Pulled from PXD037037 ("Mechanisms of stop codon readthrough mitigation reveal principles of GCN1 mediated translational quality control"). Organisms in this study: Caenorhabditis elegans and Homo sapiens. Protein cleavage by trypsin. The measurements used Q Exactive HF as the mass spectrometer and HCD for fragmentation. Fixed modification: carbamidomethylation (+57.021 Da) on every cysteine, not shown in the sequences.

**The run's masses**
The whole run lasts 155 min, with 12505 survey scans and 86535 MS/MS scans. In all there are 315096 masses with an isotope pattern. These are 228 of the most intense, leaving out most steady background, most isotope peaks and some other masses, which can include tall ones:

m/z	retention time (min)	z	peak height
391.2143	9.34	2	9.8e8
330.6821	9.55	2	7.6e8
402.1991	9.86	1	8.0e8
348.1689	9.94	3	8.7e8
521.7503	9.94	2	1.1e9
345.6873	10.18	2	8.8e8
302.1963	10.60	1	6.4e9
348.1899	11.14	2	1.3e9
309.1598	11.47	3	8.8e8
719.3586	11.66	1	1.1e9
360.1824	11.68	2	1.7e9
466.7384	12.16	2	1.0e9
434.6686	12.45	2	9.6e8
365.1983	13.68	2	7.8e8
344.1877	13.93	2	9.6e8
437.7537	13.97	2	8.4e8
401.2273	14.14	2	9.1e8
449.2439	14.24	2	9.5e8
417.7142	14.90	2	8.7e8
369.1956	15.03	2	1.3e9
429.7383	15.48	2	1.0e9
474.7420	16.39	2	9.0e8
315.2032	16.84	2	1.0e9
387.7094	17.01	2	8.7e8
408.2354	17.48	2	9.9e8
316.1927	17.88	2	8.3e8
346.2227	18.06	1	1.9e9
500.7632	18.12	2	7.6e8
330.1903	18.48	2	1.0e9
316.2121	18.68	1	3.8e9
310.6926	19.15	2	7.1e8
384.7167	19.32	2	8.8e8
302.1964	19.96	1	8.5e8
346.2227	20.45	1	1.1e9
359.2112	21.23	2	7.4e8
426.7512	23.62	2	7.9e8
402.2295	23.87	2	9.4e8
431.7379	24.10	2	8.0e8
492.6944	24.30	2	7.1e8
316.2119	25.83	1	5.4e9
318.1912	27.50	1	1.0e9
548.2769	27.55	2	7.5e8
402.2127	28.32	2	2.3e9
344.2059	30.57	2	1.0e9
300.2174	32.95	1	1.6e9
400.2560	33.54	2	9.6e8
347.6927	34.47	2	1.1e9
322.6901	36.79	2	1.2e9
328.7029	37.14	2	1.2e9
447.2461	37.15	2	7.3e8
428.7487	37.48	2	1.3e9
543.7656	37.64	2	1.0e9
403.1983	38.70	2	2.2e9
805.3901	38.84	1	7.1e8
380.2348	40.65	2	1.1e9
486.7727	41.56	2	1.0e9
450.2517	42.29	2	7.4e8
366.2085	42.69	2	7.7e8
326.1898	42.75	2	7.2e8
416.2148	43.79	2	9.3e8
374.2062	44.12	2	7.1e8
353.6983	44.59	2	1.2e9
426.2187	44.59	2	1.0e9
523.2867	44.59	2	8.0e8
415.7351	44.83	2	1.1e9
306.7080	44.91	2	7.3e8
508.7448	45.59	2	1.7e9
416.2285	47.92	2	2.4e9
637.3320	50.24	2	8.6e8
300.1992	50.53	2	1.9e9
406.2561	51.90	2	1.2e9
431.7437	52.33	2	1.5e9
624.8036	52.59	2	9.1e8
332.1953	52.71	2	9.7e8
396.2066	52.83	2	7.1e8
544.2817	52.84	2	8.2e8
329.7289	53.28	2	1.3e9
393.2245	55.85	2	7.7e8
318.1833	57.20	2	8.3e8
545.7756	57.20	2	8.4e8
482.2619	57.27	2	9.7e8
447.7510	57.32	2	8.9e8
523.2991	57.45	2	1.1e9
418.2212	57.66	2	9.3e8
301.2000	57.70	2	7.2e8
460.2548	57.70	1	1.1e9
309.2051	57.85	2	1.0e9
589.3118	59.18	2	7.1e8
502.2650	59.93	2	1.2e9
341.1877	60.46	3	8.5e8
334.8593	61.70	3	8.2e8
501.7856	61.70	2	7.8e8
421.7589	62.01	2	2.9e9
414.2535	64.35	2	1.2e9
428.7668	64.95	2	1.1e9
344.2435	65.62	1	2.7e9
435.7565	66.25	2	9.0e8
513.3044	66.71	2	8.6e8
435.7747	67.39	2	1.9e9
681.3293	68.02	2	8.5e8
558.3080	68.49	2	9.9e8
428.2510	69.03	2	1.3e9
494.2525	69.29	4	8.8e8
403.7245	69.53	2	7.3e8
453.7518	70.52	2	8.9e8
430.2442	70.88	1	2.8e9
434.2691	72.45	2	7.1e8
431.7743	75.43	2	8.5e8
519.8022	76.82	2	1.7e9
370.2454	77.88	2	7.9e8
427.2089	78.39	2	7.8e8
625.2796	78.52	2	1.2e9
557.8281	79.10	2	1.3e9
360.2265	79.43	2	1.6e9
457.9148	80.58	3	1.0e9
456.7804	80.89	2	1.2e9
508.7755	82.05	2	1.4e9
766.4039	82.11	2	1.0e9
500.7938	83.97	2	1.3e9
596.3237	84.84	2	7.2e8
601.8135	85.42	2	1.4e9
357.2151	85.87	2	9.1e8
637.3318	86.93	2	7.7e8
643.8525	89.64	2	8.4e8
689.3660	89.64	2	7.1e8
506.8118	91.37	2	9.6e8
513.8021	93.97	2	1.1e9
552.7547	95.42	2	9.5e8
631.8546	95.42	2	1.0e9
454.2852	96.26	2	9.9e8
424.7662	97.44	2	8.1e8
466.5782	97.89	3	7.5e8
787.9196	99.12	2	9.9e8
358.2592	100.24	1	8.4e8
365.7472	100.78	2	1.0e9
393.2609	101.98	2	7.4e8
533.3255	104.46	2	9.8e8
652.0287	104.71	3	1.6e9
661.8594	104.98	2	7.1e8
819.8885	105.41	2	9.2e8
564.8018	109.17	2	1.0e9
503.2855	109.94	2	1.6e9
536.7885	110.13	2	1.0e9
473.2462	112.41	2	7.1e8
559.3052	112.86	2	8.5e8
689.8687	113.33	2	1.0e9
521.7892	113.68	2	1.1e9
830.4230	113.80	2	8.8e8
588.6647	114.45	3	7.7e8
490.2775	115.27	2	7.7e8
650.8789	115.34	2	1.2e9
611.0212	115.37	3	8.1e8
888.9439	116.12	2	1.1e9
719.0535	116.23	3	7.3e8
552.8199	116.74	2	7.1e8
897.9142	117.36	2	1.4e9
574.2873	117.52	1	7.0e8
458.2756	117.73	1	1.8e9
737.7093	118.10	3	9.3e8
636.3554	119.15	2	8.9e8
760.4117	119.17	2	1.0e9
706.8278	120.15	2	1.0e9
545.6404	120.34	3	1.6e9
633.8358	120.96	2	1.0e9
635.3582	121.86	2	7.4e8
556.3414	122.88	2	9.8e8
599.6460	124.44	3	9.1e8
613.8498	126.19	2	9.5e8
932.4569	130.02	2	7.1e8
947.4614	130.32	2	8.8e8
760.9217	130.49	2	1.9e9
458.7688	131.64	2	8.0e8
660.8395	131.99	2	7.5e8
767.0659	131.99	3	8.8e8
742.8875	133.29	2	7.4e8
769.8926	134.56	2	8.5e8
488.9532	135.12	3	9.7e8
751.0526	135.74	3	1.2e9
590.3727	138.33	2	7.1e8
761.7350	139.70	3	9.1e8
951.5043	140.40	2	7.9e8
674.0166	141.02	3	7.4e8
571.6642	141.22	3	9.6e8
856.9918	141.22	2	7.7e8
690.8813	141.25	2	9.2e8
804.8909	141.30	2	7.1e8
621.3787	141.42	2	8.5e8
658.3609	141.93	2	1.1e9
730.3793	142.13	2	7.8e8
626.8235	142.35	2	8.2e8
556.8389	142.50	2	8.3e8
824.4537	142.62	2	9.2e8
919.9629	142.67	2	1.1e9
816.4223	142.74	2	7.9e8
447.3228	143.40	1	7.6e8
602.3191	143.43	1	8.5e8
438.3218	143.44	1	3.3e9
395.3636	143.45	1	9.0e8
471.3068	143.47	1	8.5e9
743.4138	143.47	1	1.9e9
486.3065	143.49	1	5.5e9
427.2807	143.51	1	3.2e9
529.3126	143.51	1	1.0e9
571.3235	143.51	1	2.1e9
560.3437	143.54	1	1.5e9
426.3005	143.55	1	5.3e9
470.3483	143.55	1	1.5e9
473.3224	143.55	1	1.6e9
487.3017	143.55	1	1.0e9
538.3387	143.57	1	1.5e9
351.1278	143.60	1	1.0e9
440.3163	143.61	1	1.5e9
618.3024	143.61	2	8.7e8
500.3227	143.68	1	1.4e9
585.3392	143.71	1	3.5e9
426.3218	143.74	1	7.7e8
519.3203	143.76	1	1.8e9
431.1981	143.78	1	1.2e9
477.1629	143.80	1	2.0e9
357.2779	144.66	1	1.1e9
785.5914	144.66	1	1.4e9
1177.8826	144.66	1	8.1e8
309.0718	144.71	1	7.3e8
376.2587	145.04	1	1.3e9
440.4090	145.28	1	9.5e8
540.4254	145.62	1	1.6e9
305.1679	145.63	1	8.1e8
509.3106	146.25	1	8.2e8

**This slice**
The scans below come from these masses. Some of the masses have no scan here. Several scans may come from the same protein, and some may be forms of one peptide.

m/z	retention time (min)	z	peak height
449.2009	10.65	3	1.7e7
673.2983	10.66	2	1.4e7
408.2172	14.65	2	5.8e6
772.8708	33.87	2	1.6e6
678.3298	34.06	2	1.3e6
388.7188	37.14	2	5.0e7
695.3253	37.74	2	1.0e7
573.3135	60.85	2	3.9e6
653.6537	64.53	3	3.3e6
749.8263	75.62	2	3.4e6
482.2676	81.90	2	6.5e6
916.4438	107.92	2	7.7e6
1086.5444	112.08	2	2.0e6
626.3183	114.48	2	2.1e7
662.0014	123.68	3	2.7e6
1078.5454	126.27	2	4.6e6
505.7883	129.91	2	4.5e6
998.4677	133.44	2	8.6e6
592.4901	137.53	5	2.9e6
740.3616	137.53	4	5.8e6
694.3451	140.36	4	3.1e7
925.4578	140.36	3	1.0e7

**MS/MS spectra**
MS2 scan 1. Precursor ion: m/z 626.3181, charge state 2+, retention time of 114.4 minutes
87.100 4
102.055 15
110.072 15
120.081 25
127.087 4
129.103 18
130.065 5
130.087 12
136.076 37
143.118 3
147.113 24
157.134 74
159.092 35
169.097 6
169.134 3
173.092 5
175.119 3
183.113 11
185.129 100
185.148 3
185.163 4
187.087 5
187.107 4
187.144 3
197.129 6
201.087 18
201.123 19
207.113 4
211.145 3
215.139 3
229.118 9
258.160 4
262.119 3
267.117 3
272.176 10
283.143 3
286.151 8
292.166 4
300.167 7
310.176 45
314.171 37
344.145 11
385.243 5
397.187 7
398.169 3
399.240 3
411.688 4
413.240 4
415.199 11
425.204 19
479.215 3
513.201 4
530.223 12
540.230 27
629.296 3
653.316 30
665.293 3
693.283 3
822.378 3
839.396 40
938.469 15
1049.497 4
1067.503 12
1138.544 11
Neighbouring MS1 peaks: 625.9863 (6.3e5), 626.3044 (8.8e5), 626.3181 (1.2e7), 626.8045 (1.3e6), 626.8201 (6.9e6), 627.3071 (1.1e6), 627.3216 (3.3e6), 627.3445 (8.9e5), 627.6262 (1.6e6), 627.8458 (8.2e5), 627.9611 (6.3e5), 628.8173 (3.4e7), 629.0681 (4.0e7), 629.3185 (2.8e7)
What each peak is: {"y1+ +K": 147.11, "y2+ +Y": 310.18, "y3+ +D": 425.20, "y4+ +D": 540.23, "y5+ +L": 653.32, "y6+ +W": 839.40, "y7+ +V": 938.47, "y8+ +E": 1067.50, "y9+ +A": 1138.54, "b2+ +LA": 185.13, "b3+ +E": 314.17, "b4+ +V": 413.24, "y1-H2O+": 129.10, "y1-NH3+": 130.09, "y2-H2O+": 292.17, "y6-NH3++": 411.69, "y8-H2O+": 1049.50, "a2+": 157.13, "a4+": 385.24, "AE-CO internal": 173.09, "AE internal": 201.09, "EV-CO internal": 201.12, "EV internal": 229.12, "LDD internal": 344.15, "EVW-H2O internal": 397.19, "VWL internal": 399.24, "EVW internal": 415.20, "WLDD internal": 530.22, "immonium E": 102.06, "immonium Y": 136.08, "immonium W": 159.09}
Possible sequences:
* LAEVWLDDYK | secure, 99%

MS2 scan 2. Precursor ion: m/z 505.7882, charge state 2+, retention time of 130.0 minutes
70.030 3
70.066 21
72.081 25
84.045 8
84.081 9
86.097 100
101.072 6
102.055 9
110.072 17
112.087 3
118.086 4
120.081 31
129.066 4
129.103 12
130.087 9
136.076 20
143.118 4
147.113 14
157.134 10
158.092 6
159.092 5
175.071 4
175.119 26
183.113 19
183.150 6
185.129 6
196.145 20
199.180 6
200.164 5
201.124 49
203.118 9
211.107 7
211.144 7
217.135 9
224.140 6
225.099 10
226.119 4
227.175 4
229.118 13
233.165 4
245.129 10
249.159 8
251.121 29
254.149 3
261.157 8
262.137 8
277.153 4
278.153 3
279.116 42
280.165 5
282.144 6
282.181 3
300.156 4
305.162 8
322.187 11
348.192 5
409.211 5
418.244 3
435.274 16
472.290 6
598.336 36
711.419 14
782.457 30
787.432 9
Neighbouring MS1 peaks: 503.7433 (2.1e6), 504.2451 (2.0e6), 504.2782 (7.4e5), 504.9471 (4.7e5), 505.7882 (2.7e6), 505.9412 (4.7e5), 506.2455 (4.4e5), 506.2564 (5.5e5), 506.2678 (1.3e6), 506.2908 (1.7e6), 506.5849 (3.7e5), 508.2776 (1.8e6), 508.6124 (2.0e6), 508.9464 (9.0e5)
What each peak is: {"y1+ +R": 175.12, "y2+ +F": 322.19, "y3+ +L": 435.27, "y4+ +Y": 598.34, "y5+ +L": 711.42, "y6+ +A": 782.46, "b2+ +EV": 229.12, "b3+ +A": 300.16, "y1-NH3+": 158.09, "y2-NH3+": 305.16, "y3-NH3+": 418.24, "b2-H2O+": 211.11, "b3-H2O+": 282.14, "a1+": 102.06, "a2+": 201.12, "AL-CO internal": 157.13, "AL internal": 185.13, "LY-CO internal": 249.16, "LY internal": 277.15, "ALY internal": 348.19, "immonium V": 72.08, "immonium E-H2O": 84.05, "immonium L/I": 86.10, "immonium R-NH3": 112.09, "immonium F": 120.08, "immonium Y": 136.08}
Possible sequences:
* EVALYLFR | secure, 99%

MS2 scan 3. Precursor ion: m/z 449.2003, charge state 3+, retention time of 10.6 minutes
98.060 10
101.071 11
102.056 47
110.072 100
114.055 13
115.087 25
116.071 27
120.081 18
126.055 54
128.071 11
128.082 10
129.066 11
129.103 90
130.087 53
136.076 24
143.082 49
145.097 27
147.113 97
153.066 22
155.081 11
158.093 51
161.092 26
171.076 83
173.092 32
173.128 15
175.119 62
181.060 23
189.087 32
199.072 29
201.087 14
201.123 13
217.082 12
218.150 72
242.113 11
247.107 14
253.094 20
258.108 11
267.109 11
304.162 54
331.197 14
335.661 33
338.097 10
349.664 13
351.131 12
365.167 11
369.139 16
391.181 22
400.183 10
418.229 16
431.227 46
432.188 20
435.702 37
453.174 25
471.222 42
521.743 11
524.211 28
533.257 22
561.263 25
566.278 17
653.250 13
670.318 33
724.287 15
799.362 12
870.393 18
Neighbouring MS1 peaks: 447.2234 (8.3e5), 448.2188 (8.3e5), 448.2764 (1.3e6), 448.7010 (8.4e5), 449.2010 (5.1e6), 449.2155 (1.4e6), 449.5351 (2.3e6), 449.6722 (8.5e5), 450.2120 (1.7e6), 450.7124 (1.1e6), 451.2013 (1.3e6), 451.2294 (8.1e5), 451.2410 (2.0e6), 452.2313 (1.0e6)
What each peak is: {"y1+ +K": 147.11, "y2+ +A": 218.15, "y4+ +AE": 418.23, "y5+ +D": 533.26, "y6+ +H": 670.32, "y6++": 335.66, "y7+ +E": 799.36, "y7++": 400.18, "y8+ +A": 870.39, "y8++": 435.70, "y9++ +A": 471.22, "y10++ +T": 521.74, "b2+ +ES": 217.08, "y1-H2O+": 129.10, "y1-NH3+": 130.09, "y2-NH3+": 201.12, "y7-H2O++": 391.18, "b2-H2O+": 199.07, "a1+": 102.06, "a2+": 189.09, "AEHD internal": 453.17, "immonium H": 110.07}
Possible sequences:
* ESSTAAEHDAEAK | secure, 99%

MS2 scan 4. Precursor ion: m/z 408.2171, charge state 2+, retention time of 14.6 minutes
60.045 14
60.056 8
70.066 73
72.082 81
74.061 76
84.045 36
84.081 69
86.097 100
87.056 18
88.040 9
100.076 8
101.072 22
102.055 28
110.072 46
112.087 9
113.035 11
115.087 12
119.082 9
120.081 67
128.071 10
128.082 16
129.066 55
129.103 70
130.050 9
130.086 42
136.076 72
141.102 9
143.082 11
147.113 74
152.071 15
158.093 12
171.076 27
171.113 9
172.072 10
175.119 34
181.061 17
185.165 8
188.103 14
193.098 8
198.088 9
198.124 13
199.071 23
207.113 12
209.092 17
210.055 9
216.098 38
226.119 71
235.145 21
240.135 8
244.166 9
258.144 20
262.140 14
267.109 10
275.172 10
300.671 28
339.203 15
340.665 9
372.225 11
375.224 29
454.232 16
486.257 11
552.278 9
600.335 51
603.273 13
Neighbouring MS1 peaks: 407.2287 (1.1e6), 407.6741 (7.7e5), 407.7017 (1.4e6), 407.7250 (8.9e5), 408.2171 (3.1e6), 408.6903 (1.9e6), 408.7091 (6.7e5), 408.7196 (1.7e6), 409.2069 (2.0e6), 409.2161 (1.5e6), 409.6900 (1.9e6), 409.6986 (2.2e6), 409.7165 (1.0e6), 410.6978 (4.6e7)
What each peak is: {"y1+ +K": 147.11, "y2+ +D": 262.14, "y3+ +L": 375.22, "y5+ +PQ": 600.34, "y5++": 300.67, "b2+ +TN": 216.10, "y1-H2O+": 129.10, "y1-NH3+": 130.09, "y4-NH3+": 486.26, "b2-H2O+": 198.09, "b2-NH3+": 199.07, "a1+": 74.06, "a2+": 188.10, "PQL internal": 339.20, "PQLD internal": 454.23, "immonium P": 70.07, "immonium Q-NH3": 84.05, "immonium K-NH3": 84.08, "immonium L/I": 86.10, "immonium N": 87.06, "immonium D": 88.04, "immonium Q": 101.07}
Possible sequences:
* TNPQLDK | uncertain, 60%

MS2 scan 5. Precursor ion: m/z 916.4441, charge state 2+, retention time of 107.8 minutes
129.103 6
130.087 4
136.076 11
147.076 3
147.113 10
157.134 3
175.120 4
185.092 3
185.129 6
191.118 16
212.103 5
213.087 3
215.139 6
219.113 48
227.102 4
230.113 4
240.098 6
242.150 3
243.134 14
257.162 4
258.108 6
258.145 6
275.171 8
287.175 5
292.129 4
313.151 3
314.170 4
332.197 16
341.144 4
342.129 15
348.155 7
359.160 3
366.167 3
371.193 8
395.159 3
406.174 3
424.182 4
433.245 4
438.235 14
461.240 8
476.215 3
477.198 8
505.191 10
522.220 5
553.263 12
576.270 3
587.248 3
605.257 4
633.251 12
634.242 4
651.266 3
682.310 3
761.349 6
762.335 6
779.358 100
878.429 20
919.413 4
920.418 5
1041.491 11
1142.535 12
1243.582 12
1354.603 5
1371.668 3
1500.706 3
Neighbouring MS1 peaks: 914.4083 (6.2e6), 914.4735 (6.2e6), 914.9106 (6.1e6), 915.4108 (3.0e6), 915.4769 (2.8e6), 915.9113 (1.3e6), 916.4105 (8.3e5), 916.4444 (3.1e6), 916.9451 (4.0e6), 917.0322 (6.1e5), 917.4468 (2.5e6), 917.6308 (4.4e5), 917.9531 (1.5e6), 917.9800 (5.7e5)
What each peak is: {"y1+ +K": 147.11, "y2+ +Q": 275.17, "y3+ +Y": 438.24, "y4+ +D": 553.26, "y5+ +E": 682.31, "y6+ +P": 779.36, "y7+ +V": 878.43, "y8+ +Y": 1041.49, "y9+ +T": 1142.54, "y10+ +T": 1243.58, "b2+ +FA": 219.11, "b3+ +L": 332.20, "b4+ +E": 461.24, "y1-H2O+": 129.10, "y1-NH3+": 130.09, "y2-H2O+": 257.16, "y2-NH3+": 258.15, "y6-H2O+": 761.35, "y6-NH3+": 762.34, "y11-NH3+": 1354.60, "a2+": 191.12, "a4+": 433.25, "AL-CO internal": 157.13, "AL internal": 185.13, "QT-H2O internal": 212.10, "LE-CO internal": 215.14, "PE internal": 227.10, "QT internal": 230.11, "EQ-H2O internal": 240.10, "LE internal": 243.13, "EQ internal": 258.11, "YQ internal": 292.13, "ALE internal": 314.17, "PED internal": 342.13, "TTY-H2O internal": 348.16, "TTY internal": 366.17, "LEQ internal": 371.19, "PEDY internal": 505.19, "PEDYQ internal": 633.25, "immonium Y": 136.08}
Possible sequences:
* FALEQTTYVPEDYQK | secure, 99%

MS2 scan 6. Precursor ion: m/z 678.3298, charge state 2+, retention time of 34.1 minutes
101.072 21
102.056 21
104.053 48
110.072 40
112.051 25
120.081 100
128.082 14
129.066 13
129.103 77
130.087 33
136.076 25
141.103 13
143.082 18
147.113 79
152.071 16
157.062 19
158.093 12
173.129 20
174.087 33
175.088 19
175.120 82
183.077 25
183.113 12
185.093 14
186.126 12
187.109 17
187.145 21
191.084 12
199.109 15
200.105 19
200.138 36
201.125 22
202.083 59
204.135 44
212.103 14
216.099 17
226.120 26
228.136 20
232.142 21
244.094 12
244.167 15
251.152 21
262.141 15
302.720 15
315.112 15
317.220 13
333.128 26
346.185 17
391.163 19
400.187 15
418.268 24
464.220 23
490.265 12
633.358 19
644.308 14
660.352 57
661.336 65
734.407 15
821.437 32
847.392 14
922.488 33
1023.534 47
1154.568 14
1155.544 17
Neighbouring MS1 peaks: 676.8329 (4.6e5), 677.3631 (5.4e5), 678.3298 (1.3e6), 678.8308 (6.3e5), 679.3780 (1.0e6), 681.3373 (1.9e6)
What each peak is: {"y1+ +K": 147.11, "y3+ +GL": 317.22, "y4+ +T": 418.27, "y6+ +SQ": 633.36, "y7+ +T": 734.41, "y8+ +S": 821.44, "y9+ +T": 922.49, "y10+ +T": 1023.53, "y11+ +M": 1154.57, "b2+ +NS": 202.08, "y1-H2O+": 129.10, "y1-NH3+": 130.09, "b3-H2O+": 315.11, "a2+": 174.09, "immonium Q": 101.07, "immonium M": 104.05}
Possible sequences:
* NSMTTSTSQTGLK | secure, 98%

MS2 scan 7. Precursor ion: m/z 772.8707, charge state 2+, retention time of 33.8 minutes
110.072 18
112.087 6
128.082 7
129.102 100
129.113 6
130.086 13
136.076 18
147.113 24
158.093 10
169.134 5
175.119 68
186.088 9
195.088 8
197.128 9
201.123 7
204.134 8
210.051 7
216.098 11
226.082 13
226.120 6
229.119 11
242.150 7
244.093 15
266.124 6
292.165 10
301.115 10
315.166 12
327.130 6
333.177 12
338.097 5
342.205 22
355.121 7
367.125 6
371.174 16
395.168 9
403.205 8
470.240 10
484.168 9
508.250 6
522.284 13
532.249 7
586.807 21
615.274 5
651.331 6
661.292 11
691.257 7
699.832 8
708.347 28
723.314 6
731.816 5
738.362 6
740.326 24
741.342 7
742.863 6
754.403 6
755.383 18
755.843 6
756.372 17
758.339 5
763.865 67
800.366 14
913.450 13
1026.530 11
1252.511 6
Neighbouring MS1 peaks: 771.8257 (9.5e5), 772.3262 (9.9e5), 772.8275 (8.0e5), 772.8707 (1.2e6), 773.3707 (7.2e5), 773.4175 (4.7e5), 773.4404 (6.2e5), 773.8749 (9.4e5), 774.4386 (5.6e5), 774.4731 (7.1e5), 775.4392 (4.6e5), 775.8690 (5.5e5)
What each peak is: {"y1+ +R": 175.12, "y3+ +NN": 403.21, "y4+ +E": 532.25, "y5+ +E": 661.29, "y8++ +LIR": 522.28, "y9++ +E": 586.81, "y10++ +E": 651.33, "y11++ +N": 708.35, "b2+ +EN": 244.09, "y1-NH3+": 158.09, "y6-NH3+": 800.37, "y7-NH3+": 913.45, "y8-NH3+": 1026.53, "y11-NH3++": 699.83, "b2-H2O+": 226.08, "b4-H2O+": 484.17, "a2+": 216.10, "p-H2O++": 763.87, "immonium R-NH3": 112.09, "immonium R": 129.11}
Possible sequences:
* ENEELIREENNR | secure, 99%

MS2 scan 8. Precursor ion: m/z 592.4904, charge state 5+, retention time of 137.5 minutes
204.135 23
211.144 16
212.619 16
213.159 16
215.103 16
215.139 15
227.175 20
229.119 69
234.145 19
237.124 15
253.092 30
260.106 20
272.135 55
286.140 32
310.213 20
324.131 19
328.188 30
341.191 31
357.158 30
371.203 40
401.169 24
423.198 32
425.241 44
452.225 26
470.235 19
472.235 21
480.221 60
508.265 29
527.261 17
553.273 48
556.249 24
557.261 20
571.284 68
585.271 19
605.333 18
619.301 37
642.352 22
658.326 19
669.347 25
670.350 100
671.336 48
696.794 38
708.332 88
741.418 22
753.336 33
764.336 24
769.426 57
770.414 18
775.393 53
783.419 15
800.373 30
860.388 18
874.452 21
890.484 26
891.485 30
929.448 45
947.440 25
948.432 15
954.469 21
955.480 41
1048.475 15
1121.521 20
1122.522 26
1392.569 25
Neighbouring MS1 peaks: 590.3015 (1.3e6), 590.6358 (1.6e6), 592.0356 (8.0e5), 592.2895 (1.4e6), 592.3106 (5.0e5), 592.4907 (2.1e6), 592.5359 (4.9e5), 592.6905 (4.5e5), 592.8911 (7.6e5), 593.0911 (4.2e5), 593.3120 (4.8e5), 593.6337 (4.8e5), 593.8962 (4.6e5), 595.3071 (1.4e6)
What each peak is: {"y2+ +SK": 234.15, "y3+ +H": 371.20, "y4+ +H": 508.27, "y5+ +Y": 671.34, "y6+ +E": 800.37, "y7+ +F": 947.44, "y8+ +T": 1048.48, "y11+ +DDN": 1392.57, "y11++": 696.79, "y12++ +I": 753.34, "y14++ +DV": 860.39, "b2+ +RD": 272.14, "b4+ +PT": 470.24, "b5+ +T": 571.28, "b5++": 286.14, "b6+ +V": 670.35, "b7+ +V": 769.43, "b8+ +C": 929.45, "b14++": 783.42, "b17++ +DDN": 955.48, "b4-H2O+": 452.23, "b5-H2O+": 553.27, "a3+": 341.19, "a6+": 642.35, "VI internal": 213.16, "DV internal": 215.10, "ID internal": 229.12, "VC internal": 260.11, "PVI internal": 310.21, "VID internal": 328.19, "VCP internal": 357.16, "PVID internal": 425.24, "PTTVVC internal": 658.33}
Possible sequences:
* RDPTTVVCPVIDVIDDNTFEYHHSK with an M+1 precursor | secure, 99%

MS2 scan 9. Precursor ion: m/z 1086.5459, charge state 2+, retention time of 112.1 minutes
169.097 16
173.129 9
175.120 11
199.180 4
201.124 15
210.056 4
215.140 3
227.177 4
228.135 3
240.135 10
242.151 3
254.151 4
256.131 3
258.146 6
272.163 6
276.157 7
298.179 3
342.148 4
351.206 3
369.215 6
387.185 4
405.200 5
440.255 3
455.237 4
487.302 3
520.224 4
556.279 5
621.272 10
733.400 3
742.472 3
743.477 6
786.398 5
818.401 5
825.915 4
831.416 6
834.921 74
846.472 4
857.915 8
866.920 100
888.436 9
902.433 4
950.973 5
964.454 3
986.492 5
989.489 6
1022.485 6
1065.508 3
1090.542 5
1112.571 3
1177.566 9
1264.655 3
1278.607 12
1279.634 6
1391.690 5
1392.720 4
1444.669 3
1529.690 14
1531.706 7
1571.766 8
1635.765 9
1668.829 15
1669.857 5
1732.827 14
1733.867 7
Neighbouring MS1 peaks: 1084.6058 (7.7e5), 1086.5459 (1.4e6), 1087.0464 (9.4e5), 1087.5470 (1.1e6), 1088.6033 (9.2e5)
What each peak is: {"y2+ +EK": 276.16, "y3+ +E": 405.20, "y4+ +D": 520.22, "y5+ +T": 621.27, "y7+ +PI": 831.42, "y8+ +G": 888.44, "y9+ +T": 989.49, "y10+ +T": 1090.54, "y11+ +S": 1177.57, "y12+ +T": 1278.61, "y13+ +L": 1391.69, "y15+ +PM(+15.99)": 1635.77, "y15++": 818.40, "y16+ +P": 1732.83, "y16++": 866.92, "y17++ +A": 902.43, "y18++ +P": 950.97, "y19++ +A": 986.49, "b2+ +SI": 201.12, "b3+ +A": 272.16, "b4+ +P": 369.22, "b5+ +A": 440.26, "y2-H2O+": 258.15, "y3-H2O+": 387.19, "y15-CH4SO++": 786.40, "y16-CH4SO++": 834.92, "y16-H2O++": 857.92, "b3-H2O+": 254.15, "b4-H2O+": 351.21, "a2+": 173.13, "AP internal": 169.10, "LT internal": 215.14, "APA internal": 240.14, "TGP internal": 256.13, "PPM(+15.99) internal": 342.15, "PPM(+15.99)L internal": 455.24, "PPM(+15.99)LT internal": 556.28}
Possible sequences:
* SIAPAPPM(+15.99)LTSTTGPITDEEK | secure, 99%

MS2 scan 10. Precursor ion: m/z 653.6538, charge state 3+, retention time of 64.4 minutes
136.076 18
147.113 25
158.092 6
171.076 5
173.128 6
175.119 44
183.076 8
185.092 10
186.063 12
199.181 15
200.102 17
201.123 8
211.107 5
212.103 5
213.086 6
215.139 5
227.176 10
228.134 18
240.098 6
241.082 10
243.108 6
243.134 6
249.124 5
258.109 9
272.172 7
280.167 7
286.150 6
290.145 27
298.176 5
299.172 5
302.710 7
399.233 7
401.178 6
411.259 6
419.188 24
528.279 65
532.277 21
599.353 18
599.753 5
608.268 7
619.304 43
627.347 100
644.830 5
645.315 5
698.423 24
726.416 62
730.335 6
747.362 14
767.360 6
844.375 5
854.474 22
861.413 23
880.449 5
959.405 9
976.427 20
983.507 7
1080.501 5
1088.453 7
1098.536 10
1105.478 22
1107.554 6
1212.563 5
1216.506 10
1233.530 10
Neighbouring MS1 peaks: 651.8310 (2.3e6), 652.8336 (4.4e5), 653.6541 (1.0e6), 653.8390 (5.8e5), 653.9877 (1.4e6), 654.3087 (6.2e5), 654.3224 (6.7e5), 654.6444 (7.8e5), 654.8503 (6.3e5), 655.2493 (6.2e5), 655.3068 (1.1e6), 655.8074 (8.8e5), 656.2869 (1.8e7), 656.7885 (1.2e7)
What each peak is: {"y1+ +R": 175.12, "y2+ +D": 290.15, "y3+ +E": 419.19, "y4+ +L": 532.28, "y5+ +S": 619.30, "y6+ +Q": 747.36, "y7+ +N": 861.41, "y8+ +D": 976.43, "y9+ +E": 1105.48, "y10+ +Q": 1233.53, "b2+ +RE": 286.15, "b3+ +L": 399.23, "b4+ +E": 528.28, "b5+ +V": 627.35, "b6+ +V": 726.42, "b7+ +Q": 854.47, "b8+ +E": 983.51, "b9+ +D": 1098.54, "y1-NH3+": 158.09, "y3-H2O+": 401.18, "y6-NH3+": 730.34, "y7-NH3+": 844.38, "y8-NH3+": 959.41, "y9-NH3+": 1088.45, "y10-NH3+": 1216.51, "y10-H2O++": 608.27, "a5+": 599.35, "a6+": 698.42, "SL-CO internal": 173.13, "SL internal": 201.12, "EL-CO internal": 215.14, "VQ internal": 228.13, "QE-H2O internal": 240.10, "NQ internal": 243.11, "EL internal": 243.13, "QE internal": 258.11}
Possible sequences:
* RELEVVQEDNQSLEDR | secure, 99%

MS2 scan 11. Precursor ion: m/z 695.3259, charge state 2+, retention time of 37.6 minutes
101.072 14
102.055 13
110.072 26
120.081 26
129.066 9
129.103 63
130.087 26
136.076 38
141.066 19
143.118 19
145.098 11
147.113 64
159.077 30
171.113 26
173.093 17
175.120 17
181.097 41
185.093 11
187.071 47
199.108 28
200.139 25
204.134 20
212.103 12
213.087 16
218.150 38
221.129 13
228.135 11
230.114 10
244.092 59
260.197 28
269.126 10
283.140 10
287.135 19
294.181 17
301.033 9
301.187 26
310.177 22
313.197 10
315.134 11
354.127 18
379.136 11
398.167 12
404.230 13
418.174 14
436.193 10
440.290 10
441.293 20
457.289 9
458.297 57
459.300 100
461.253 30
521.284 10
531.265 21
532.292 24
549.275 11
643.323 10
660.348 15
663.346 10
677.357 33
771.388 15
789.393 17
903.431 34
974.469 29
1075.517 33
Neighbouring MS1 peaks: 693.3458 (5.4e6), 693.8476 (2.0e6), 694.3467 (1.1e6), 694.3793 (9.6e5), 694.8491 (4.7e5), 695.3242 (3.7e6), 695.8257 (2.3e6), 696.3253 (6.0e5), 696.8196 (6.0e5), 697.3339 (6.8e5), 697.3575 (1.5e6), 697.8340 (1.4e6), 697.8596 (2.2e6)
What each peak is: {"y1+ +K": 147.11, "y2+ +A": 218.15, "y3+ +W": 404.23, "y4+ +G": 461.25, "y5+ +A": 532.29, "y6+ +Q": 660.35, "y7+ +E": 789.39, "y8+ +N": 903.43, "y9+ +A": 974.47, "y10+ +T": 1075.52, "b2+ +GE": 187.07, "b3+ +G": 244.09, "b4+ +A": 315.13, "y1-H2O+": 129.10, "y1-NH3+": 130.09, "y2-H2O+": 200.14, "y6-NH3+": 643.32, "b5-H2O+": 398.17, "a2+": 159.08, "a4+": 287.14, "GAT-H2O internal": 212.10, "GAT internal": 230.11, "immonium Q": 101.07, "immonium E": 102.06}
Possible sequences:
* GEGATANEQAGWAK | secure, 99%

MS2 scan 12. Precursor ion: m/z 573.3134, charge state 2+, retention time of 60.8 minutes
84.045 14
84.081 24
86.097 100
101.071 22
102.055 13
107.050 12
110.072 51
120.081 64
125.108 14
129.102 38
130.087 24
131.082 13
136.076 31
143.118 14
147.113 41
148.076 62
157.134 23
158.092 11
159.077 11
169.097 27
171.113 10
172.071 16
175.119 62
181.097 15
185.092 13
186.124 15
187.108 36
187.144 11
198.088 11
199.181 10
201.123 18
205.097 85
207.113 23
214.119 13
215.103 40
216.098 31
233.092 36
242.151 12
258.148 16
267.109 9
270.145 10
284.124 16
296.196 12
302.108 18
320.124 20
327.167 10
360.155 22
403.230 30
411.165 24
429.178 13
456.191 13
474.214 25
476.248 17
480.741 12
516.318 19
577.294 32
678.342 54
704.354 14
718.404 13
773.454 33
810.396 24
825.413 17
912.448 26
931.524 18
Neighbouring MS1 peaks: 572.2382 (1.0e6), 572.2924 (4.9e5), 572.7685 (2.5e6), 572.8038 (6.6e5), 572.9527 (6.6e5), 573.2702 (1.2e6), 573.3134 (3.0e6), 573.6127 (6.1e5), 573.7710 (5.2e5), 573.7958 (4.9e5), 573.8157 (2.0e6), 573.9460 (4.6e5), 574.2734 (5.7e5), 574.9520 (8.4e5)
What each peak is: {"y1+ +K": 147.11, "y4+ +GAQ": 403.23, "y5+ +L": 516.32, "y8+ +GSL": 773.45, "y10+ +SA": 931.52, "b2+ +VD": 215.10, "y1-H2O+": 129.10, "y1-NH3+": 130.09, "y2-NH3+": 258.15, "b3-H2O+": 284.12, "a2+": 187.11, "SAG-H2O internal": 198.09, "SAG internal": 216.10, "LGA internal": 242.15, "immonium Q-NH3": 84.05, "immonium K-NH3": 84.08, "immonium L/I": 86.10, "immonium Q": 101.07}
Possible sequences:
* VDSAGSLLGAQK | probable, 90%

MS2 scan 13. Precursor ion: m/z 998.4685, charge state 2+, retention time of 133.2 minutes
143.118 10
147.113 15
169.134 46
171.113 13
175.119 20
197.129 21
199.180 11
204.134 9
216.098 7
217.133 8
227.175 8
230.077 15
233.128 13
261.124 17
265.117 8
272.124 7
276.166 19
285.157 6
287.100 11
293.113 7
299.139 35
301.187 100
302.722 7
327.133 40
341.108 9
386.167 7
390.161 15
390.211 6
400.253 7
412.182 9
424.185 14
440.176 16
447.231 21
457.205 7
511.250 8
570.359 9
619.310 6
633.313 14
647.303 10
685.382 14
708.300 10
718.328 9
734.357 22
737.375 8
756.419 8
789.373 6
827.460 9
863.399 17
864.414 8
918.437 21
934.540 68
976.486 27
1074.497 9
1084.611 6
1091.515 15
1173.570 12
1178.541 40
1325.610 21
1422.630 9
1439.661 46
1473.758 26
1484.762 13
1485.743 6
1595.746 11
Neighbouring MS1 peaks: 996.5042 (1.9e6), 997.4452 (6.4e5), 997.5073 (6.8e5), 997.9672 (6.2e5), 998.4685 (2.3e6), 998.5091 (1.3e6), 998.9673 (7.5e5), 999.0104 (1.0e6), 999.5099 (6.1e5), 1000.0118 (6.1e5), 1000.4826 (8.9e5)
What each peak is: {"y1+ +R": 175.12, "y2+ +T": 276.17, "y6+": 708.30, "y8+ +PI": 918.44, "b2+ +LL": 227.18, "a2+": 199.18}
Possible sequences:
* LLEPFSQM(+15.99)DPIGMEDTR with an M+1 precursor | uncertain, 55%

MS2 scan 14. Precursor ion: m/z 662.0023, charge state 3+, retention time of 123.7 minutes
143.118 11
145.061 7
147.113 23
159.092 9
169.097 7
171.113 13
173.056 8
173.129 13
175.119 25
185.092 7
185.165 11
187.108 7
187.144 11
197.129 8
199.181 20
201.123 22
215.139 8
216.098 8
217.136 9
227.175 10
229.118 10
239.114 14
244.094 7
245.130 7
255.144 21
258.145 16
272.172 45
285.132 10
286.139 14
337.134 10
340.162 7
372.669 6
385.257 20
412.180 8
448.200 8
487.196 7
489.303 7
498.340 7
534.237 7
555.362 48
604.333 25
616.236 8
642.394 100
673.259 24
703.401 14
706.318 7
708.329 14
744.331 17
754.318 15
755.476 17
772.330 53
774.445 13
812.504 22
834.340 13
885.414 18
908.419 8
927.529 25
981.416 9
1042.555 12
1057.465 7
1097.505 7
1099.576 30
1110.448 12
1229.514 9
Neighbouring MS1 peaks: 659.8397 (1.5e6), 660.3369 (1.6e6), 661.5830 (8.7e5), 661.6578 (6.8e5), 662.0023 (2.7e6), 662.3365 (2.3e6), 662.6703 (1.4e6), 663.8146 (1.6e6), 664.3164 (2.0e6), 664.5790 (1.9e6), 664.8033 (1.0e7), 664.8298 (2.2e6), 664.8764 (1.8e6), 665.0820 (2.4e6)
What each peak is: {"y1+ +R": 175.12, "y2+ +P": 272.17, "y3+ +I": 385.26, "y4+ +I": 498.34, "y5+ +G": 555.36, "y6+ +S": 642.39, "y7+ +L": 755.48, "y8+ +G": 812.50, "y9+ +N(+0.98)": 927.53, "y10+ +D": 1042.56, "y11+ +G": 1099.58, "b2+ +TH": 239.11, "b3+ +T": 340.16, "b4+ +M(+15.99)": 487.20, "b5+ +E": 616.24, "b6+ +G": 673.26, "b6++": 337.13, "b7+ +V": 772.33, "b8+ +I": 885.41, "b10+ +GD": 1057.47, "b12+ +N(+0.98)G": 1229.51, "y2-NH3+": 255.14, "b7-CH4SO+": 708.33, "b7-H2O+": 754.32, "b14-H2O++": 706.32, "a7+": 744.33, "IG-CO internal": 143.12, "SG internal": 145.06, "IG internal": 171.11, "GD internal": 173.06, "LS-CO internal": 173.13, "II-CO internal": 199.18, "LS internal": 201.12, "II internal": 227.18, "GLS internal": 258.15, "EGV internal": 286.14}
Possible sequences:
* THTM(+15.99)EGVIGDN(+0.98)GLSGIIPR | secure, 99%

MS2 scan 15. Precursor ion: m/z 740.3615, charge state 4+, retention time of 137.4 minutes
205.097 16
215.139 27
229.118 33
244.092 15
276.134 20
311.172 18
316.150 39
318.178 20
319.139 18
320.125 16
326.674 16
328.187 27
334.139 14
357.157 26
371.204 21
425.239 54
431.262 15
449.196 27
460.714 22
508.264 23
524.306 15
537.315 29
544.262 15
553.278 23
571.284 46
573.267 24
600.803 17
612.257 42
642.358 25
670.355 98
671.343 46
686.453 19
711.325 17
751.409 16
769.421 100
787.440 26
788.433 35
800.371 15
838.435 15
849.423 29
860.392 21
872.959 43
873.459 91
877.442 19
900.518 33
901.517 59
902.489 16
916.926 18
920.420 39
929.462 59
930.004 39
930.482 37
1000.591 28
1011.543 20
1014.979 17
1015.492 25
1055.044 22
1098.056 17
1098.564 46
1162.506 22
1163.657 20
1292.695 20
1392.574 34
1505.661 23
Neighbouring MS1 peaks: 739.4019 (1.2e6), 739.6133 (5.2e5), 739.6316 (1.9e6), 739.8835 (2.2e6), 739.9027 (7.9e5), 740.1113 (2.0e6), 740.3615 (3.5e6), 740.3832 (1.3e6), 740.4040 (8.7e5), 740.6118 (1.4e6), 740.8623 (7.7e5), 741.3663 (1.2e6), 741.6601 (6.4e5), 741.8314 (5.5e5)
What each peak is: {"y3+ +HSK": 371.20, "y4+ +H": 508.26, "y6+ +EY": 800.37, "y9+ +NTF": 1162.51, "y11+ +DD": 1392.57, "y12+ +I": 1505.66, "y14++ +DV": 860.39, "y15++ +I": 916.93, "y17++ +PV": 1014.98, "b5+": 571.28, "b6+ +V": 670.36, "b7+ +V": 769.42, "b8+ +C": 929.46, "b5-H2O+": 553.28, "b6-H2O++": 326.67, "b7-H2O+": 751.41, "a6+": 642.36, "VID internal": 328.19, "VCP internal": 357.16, "PVID internal": 425.24, "PVIDV internal": 524.31}
Possible sequences:
* RDPTTVVCPVIDVIDDNTFEYHHSK with an M+1 precursor | secure, 99%

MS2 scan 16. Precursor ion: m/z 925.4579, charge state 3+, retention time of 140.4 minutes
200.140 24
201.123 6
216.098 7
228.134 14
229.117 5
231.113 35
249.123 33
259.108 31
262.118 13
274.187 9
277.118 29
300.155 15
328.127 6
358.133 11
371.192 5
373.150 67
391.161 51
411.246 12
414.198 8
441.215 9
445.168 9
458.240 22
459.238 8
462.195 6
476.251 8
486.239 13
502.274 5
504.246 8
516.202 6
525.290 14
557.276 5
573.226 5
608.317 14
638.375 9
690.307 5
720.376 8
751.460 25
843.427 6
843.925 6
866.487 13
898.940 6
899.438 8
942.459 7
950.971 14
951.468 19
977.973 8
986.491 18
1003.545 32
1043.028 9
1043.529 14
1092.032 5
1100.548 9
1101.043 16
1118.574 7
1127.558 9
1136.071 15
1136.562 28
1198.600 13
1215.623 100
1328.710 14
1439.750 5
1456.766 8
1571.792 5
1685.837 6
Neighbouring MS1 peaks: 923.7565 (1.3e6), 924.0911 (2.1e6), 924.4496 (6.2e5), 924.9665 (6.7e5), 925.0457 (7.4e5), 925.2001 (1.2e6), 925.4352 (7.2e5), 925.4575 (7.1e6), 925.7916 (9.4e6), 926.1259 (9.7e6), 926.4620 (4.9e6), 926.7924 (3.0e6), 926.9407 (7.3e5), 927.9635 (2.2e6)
What each peak is: {"y2+ +VR": 274.19, "y3+ +H": 411.25, "y4+ +N": 525.29, "y5+ +L": 638.38, "y6+ +L": 751.46, "y7+ +D": 866.49, "y8+ +H": 1003.55, "y8++": 502.27, "y9+ +D": 1118.57, "y10+ +P": 1215.62, "y10++": 608.32, "y11+ +L": 1328.71, "y12+ +Q": 1456.77, "y13+ +D": 1571.79, "y14+ +N": 1685.84, "y14++": 843.43, "y16++ +SQ": 950.97, "y17++ +A": 986.49, "y18++ +I": 1043.03, "y19++ +D": 1100.55, "y20++ +A": 1136.07, "b2+ +EF": 277.12, "b3+ +N": 391.16, "b4+ +I": 504.25, "b6+ +AD": 690.31, "y10-NH3+": 1198.60, "y12-NH3+": 1439.75, "y12-NH3++": 720.38, "y15-NH3++": 898.94, "y16-NH3++": 942.46, "y17-NH3++": 977.97, "y19-NH3++": 1092.03, "y20-NH3++": 1127.56, "b2-H2O+": 259.11, "b3-H2O+": 373.15, "b4-H2O+": 486.24, "b5-H2O+": 557.28, "a2+": 249.12, "a4+": 476.25, "NI-CO internal": 200.14, "DI-CO internal": 201.12, "SQ internal": 216.10, "NI internal": 228.13, "DI internal": 229.12, "FN internal": 262.12, "IAD internal": 300.16, "QND internal": 358.13, "ADIA internal": 371.19, "NIAD internal": 414.20, "SQND internal": 445.17, "y14++ iso1": 843.93, "y15-NH3++ iso1": 899.44, "y16++ iso1": 951.47, "y18++ iso1": 1043.53, "y19++ iso1": 1101.04}
Possible sequences:
* EFNIADIASQNDQLPDHDLLNHVR | secure, 99%

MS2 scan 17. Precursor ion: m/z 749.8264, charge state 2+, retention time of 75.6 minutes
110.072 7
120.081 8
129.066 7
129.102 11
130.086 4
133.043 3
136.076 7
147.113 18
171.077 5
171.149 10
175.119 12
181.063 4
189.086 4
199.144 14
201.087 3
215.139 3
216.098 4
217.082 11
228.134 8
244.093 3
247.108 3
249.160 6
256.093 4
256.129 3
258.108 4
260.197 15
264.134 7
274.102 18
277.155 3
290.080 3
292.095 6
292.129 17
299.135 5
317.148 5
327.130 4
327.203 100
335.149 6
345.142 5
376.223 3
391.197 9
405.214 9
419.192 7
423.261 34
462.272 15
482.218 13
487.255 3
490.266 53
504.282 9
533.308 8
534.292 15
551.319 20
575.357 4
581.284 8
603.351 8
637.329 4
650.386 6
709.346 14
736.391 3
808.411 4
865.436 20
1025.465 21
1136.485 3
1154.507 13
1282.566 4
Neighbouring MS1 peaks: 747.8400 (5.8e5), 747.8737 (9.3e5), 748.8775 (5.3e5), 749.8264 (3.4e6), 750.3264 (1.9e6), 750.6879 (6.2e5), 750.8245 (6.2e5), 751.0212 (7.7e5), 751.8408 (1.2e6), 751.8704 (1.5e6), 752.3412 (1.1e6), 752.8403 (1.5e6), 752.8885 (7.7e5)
What each peak is: {"y1+ +R": 175.12, "y2+ +C": 335.15, "y3+ +F": 482.22, "y4+ +V": 581.28, "y5+ +Q": 709.35, "y6+ +V": 808.41, "y7+ +G": 865.44, "y8+ +C": 1025.47, "y9+ +E": 1154.51, "y11+ +GA": 1282.57, "b2+ +TD": 217.08, "b3+ +G": 274.10, "b4+ +A": 345.14, "b3-H2O+": 256.09, "b4-H2O+": 327.13, "a2+": 189.09, "DGA internal": 244.09, "GAE internal": 258.11, "VQV internal": 327.20, "immonium F": 120.08, "immonium C(cam)": 133.04}
Possible sequences:
* TDGAECGVQVFCR | secure, 99%

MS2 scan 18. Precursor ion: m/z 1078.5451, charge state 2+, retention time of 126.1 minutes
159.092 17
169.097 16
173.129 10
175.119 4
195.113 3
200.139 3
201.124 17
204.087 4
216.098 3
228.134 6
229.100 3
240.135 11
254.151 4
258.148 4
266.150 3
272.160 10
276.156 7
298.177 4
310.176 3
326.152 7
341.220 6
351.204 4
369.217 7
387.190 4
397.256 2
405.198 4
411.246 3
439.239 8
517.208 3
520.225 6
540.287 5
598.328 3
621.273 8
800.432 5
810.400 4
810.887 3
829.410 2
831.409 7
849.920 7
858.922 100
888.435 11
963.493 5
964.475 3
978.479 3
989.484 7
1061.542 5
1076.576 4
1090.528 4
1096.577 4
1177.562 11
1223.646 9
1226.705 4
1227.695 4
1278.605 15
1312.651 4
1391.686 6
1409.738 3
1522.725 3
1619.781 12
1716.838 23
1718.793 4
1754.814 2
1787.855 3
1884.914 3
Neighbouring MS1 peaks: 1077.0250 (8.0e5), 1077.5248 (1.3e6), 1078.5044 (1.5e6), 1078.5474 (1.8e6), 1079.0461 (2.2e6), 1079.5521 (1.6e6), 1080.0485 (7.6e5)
Compared with scan 9, the neutral mass is about 16.00 Da lighter. Recurring here: scan 9's y5+, y7+, y8+, y9+, y10+, y11+, y12+ and y13+. Shifted by that mass, divided by the ion's charge: that scan's y15+ to 1619.78, y15++ to 810.40, y16+ to 1716.84, y16++ to 858.92, y19++ to 978.48.
What each peak is: {"y2+ +EK": 276.16, "y3+ +E": 405.20, "y4+ +D": 520.23, "y5+ +T": 621.27, "y7+ +PI": 831.41, "y8+ +G": 888.44, "y9+ +T": 989.48, "y10+ +T": 1090.53, "y11+ +S": 1177.56, "y12+ +T": 1278.61, "y13+ +L": 1391.69, "y14+ +M": 1522.73, "y15+ +P": 1619.78, "y15++": 810.40, "y16+ +P": 1716.84, "y16++": 858.92, "y17+ +A": 1787.86, "y18+ +P": 1884.91, "y19++ +A": 978.48, "b2+ +SI": 201.12, "b3+ +A": 272.16, "b4+ +P": 369.22, "y2-H2O+": 258.15, "y3-H2O+": 387.19, "y16-H2O++": 849.92, "b3-H2O+": 254.15, "b4-H2O+": 351.20, "a2+": 173.13, "a4+": 341.22, "AP internal": 169.10, "PP internal": 195.11, "PM internal": 229.10, "APA internal": 240.14, "PAP internal": 266.15, "PPM internal": 326.15, "PPML internal": 439.24, "PPMLT internal": 540.29}
Possible sequences:
* SIAPAPPMLTSTTGPITDEEK | secure, 99%

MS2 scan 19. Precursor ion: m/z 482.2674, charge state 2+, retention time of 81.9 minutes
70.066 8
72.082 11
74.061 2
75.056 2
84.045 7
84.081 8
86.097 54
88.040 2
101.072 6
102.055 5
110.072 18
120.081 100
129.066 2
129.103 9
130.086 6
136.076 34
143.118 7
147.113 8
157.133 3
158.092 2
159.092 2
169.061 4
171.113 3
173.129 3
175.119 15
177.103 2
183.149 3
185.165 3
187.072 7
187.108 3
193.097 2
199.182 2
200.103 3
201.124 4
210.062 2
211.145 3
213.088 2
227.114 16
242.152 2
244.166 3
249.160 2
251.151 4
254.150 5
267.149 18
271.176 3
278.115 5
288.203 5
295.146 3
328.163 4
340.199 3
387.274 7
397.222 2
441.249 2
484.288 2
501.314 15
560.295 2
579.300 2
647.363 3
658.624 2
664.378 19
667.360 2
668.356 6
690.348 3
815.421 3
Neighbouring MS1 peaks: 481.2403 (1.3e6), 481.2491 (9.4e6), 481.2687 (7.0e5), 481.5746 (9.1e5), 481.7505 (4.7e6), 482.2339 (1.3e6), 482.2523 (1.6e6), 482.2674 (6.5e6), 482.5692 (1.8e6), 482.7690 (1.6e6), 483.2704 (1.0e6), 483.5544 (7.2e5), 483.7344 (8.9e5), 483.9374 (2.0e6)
What each peak is: {"y1+ +R": 175.12, "y2+ +I": 288.20, "y3+ +V": 387.27, "y4+ +N": 501.31, "y5+ +Y": 664.38, "b2+ +EG": 187.07, "y1-NH3+": 158.09, "y2-NH3+": 271.18, "y4-NH3+": 484.29, "b2-H2O+": 169.06, "a1+": 102.06, "immonium V": 72.08, "immonium E-H2O": 84.05, "immonium L/I": 86.10, "immonium Y": 136.08}
Possible sequences:
* EGIYNVIR | secure, 99%

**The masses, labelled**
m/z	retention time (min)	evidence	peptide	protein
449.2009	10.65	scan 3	ESSTAAEHDAEAK	unc-116
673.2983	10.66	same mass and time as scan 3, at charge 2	ESSTAAEHDAEAK	unc-116
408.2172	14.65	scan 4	TNPQLDK (uncertain)	gbf-1, if the peptide is right
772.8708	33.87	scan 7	ENEELIREENNR	unc-116
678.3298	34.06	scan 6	NSMTTSTSQTGLK	klc-2
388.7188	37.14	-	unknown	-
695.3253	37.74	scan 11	GEGATANEQAGWAK	klc-2
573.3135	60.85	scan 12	VDSAGSLLGAQK	gbf-1
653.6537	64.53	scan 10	RELEVVQEDNQSLEDR	unc-116
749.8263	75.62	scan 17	TDGAECGVQVFCR	unc-116
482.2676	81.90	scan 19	EGIYNVIR	unc-116
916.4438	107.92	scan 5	FALEQTTYVPEDYQK	PH domain-containing protein (Q20329)
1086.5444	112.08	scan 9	SIAPAPPM(+15.99)LTSTTGPITDEEK	unc-116
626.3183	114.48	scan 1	LAEVWLDDYK	gly-5
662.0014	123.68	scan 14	THTM(+15.99)EGVIGDN(+0.98)GLSGIIPR	unc-116
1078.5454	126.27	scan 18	SIAPAPPMLTSTTGPITDEEK	unc-116
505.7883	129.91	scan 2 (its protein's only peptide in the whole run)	EVALYLFR	glna-1 (rests on one peptide)
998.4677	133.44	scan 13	LLEPFSQM(+15.99)DPIGMEDTR with an M+1 precursor (uncertain)	gbf-1, if the peptide is right
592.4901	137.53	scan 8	RDPTTVVCPVIDVIDDNTFEYHHSK with an M+1 precursor	gly-5
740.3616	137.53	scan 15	RDPTTVVCPVIDVIDDNTFEYHHSK with an M+1 precursor	gly-5
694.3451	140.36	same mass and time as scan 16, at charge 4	EFNIADIASQNDQLPDHDLLNHVR	unc-116
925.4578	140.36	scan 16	EFNIADIASQNDQLPDHDLLNHVR	unc-116

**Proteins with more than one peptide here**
- Scans 1, 8 and 15: 2 peptides of Polypeptide N-acetylgalactosaminyltransferase 5 (gly-5, Q95ZJ1). These scans cover residues 287-311 and 428-437 of its 626 residues.
- Scans 3, 7, 9, 10, 14, 16, 17, 18 and 19: 8 peptides of Kinesin heavy chain (unc-116, P34540). These scans cover residues 5-17, 95-113, 408-428, 475-486, 524-539, 563-594 and 609-621 of its 815 residues.
- Scans 6 and 11: 2 peptides of Kinesin light chain (klc-2, P46822). These scans cover residues 433-446 and 517-529 of its 540 residues.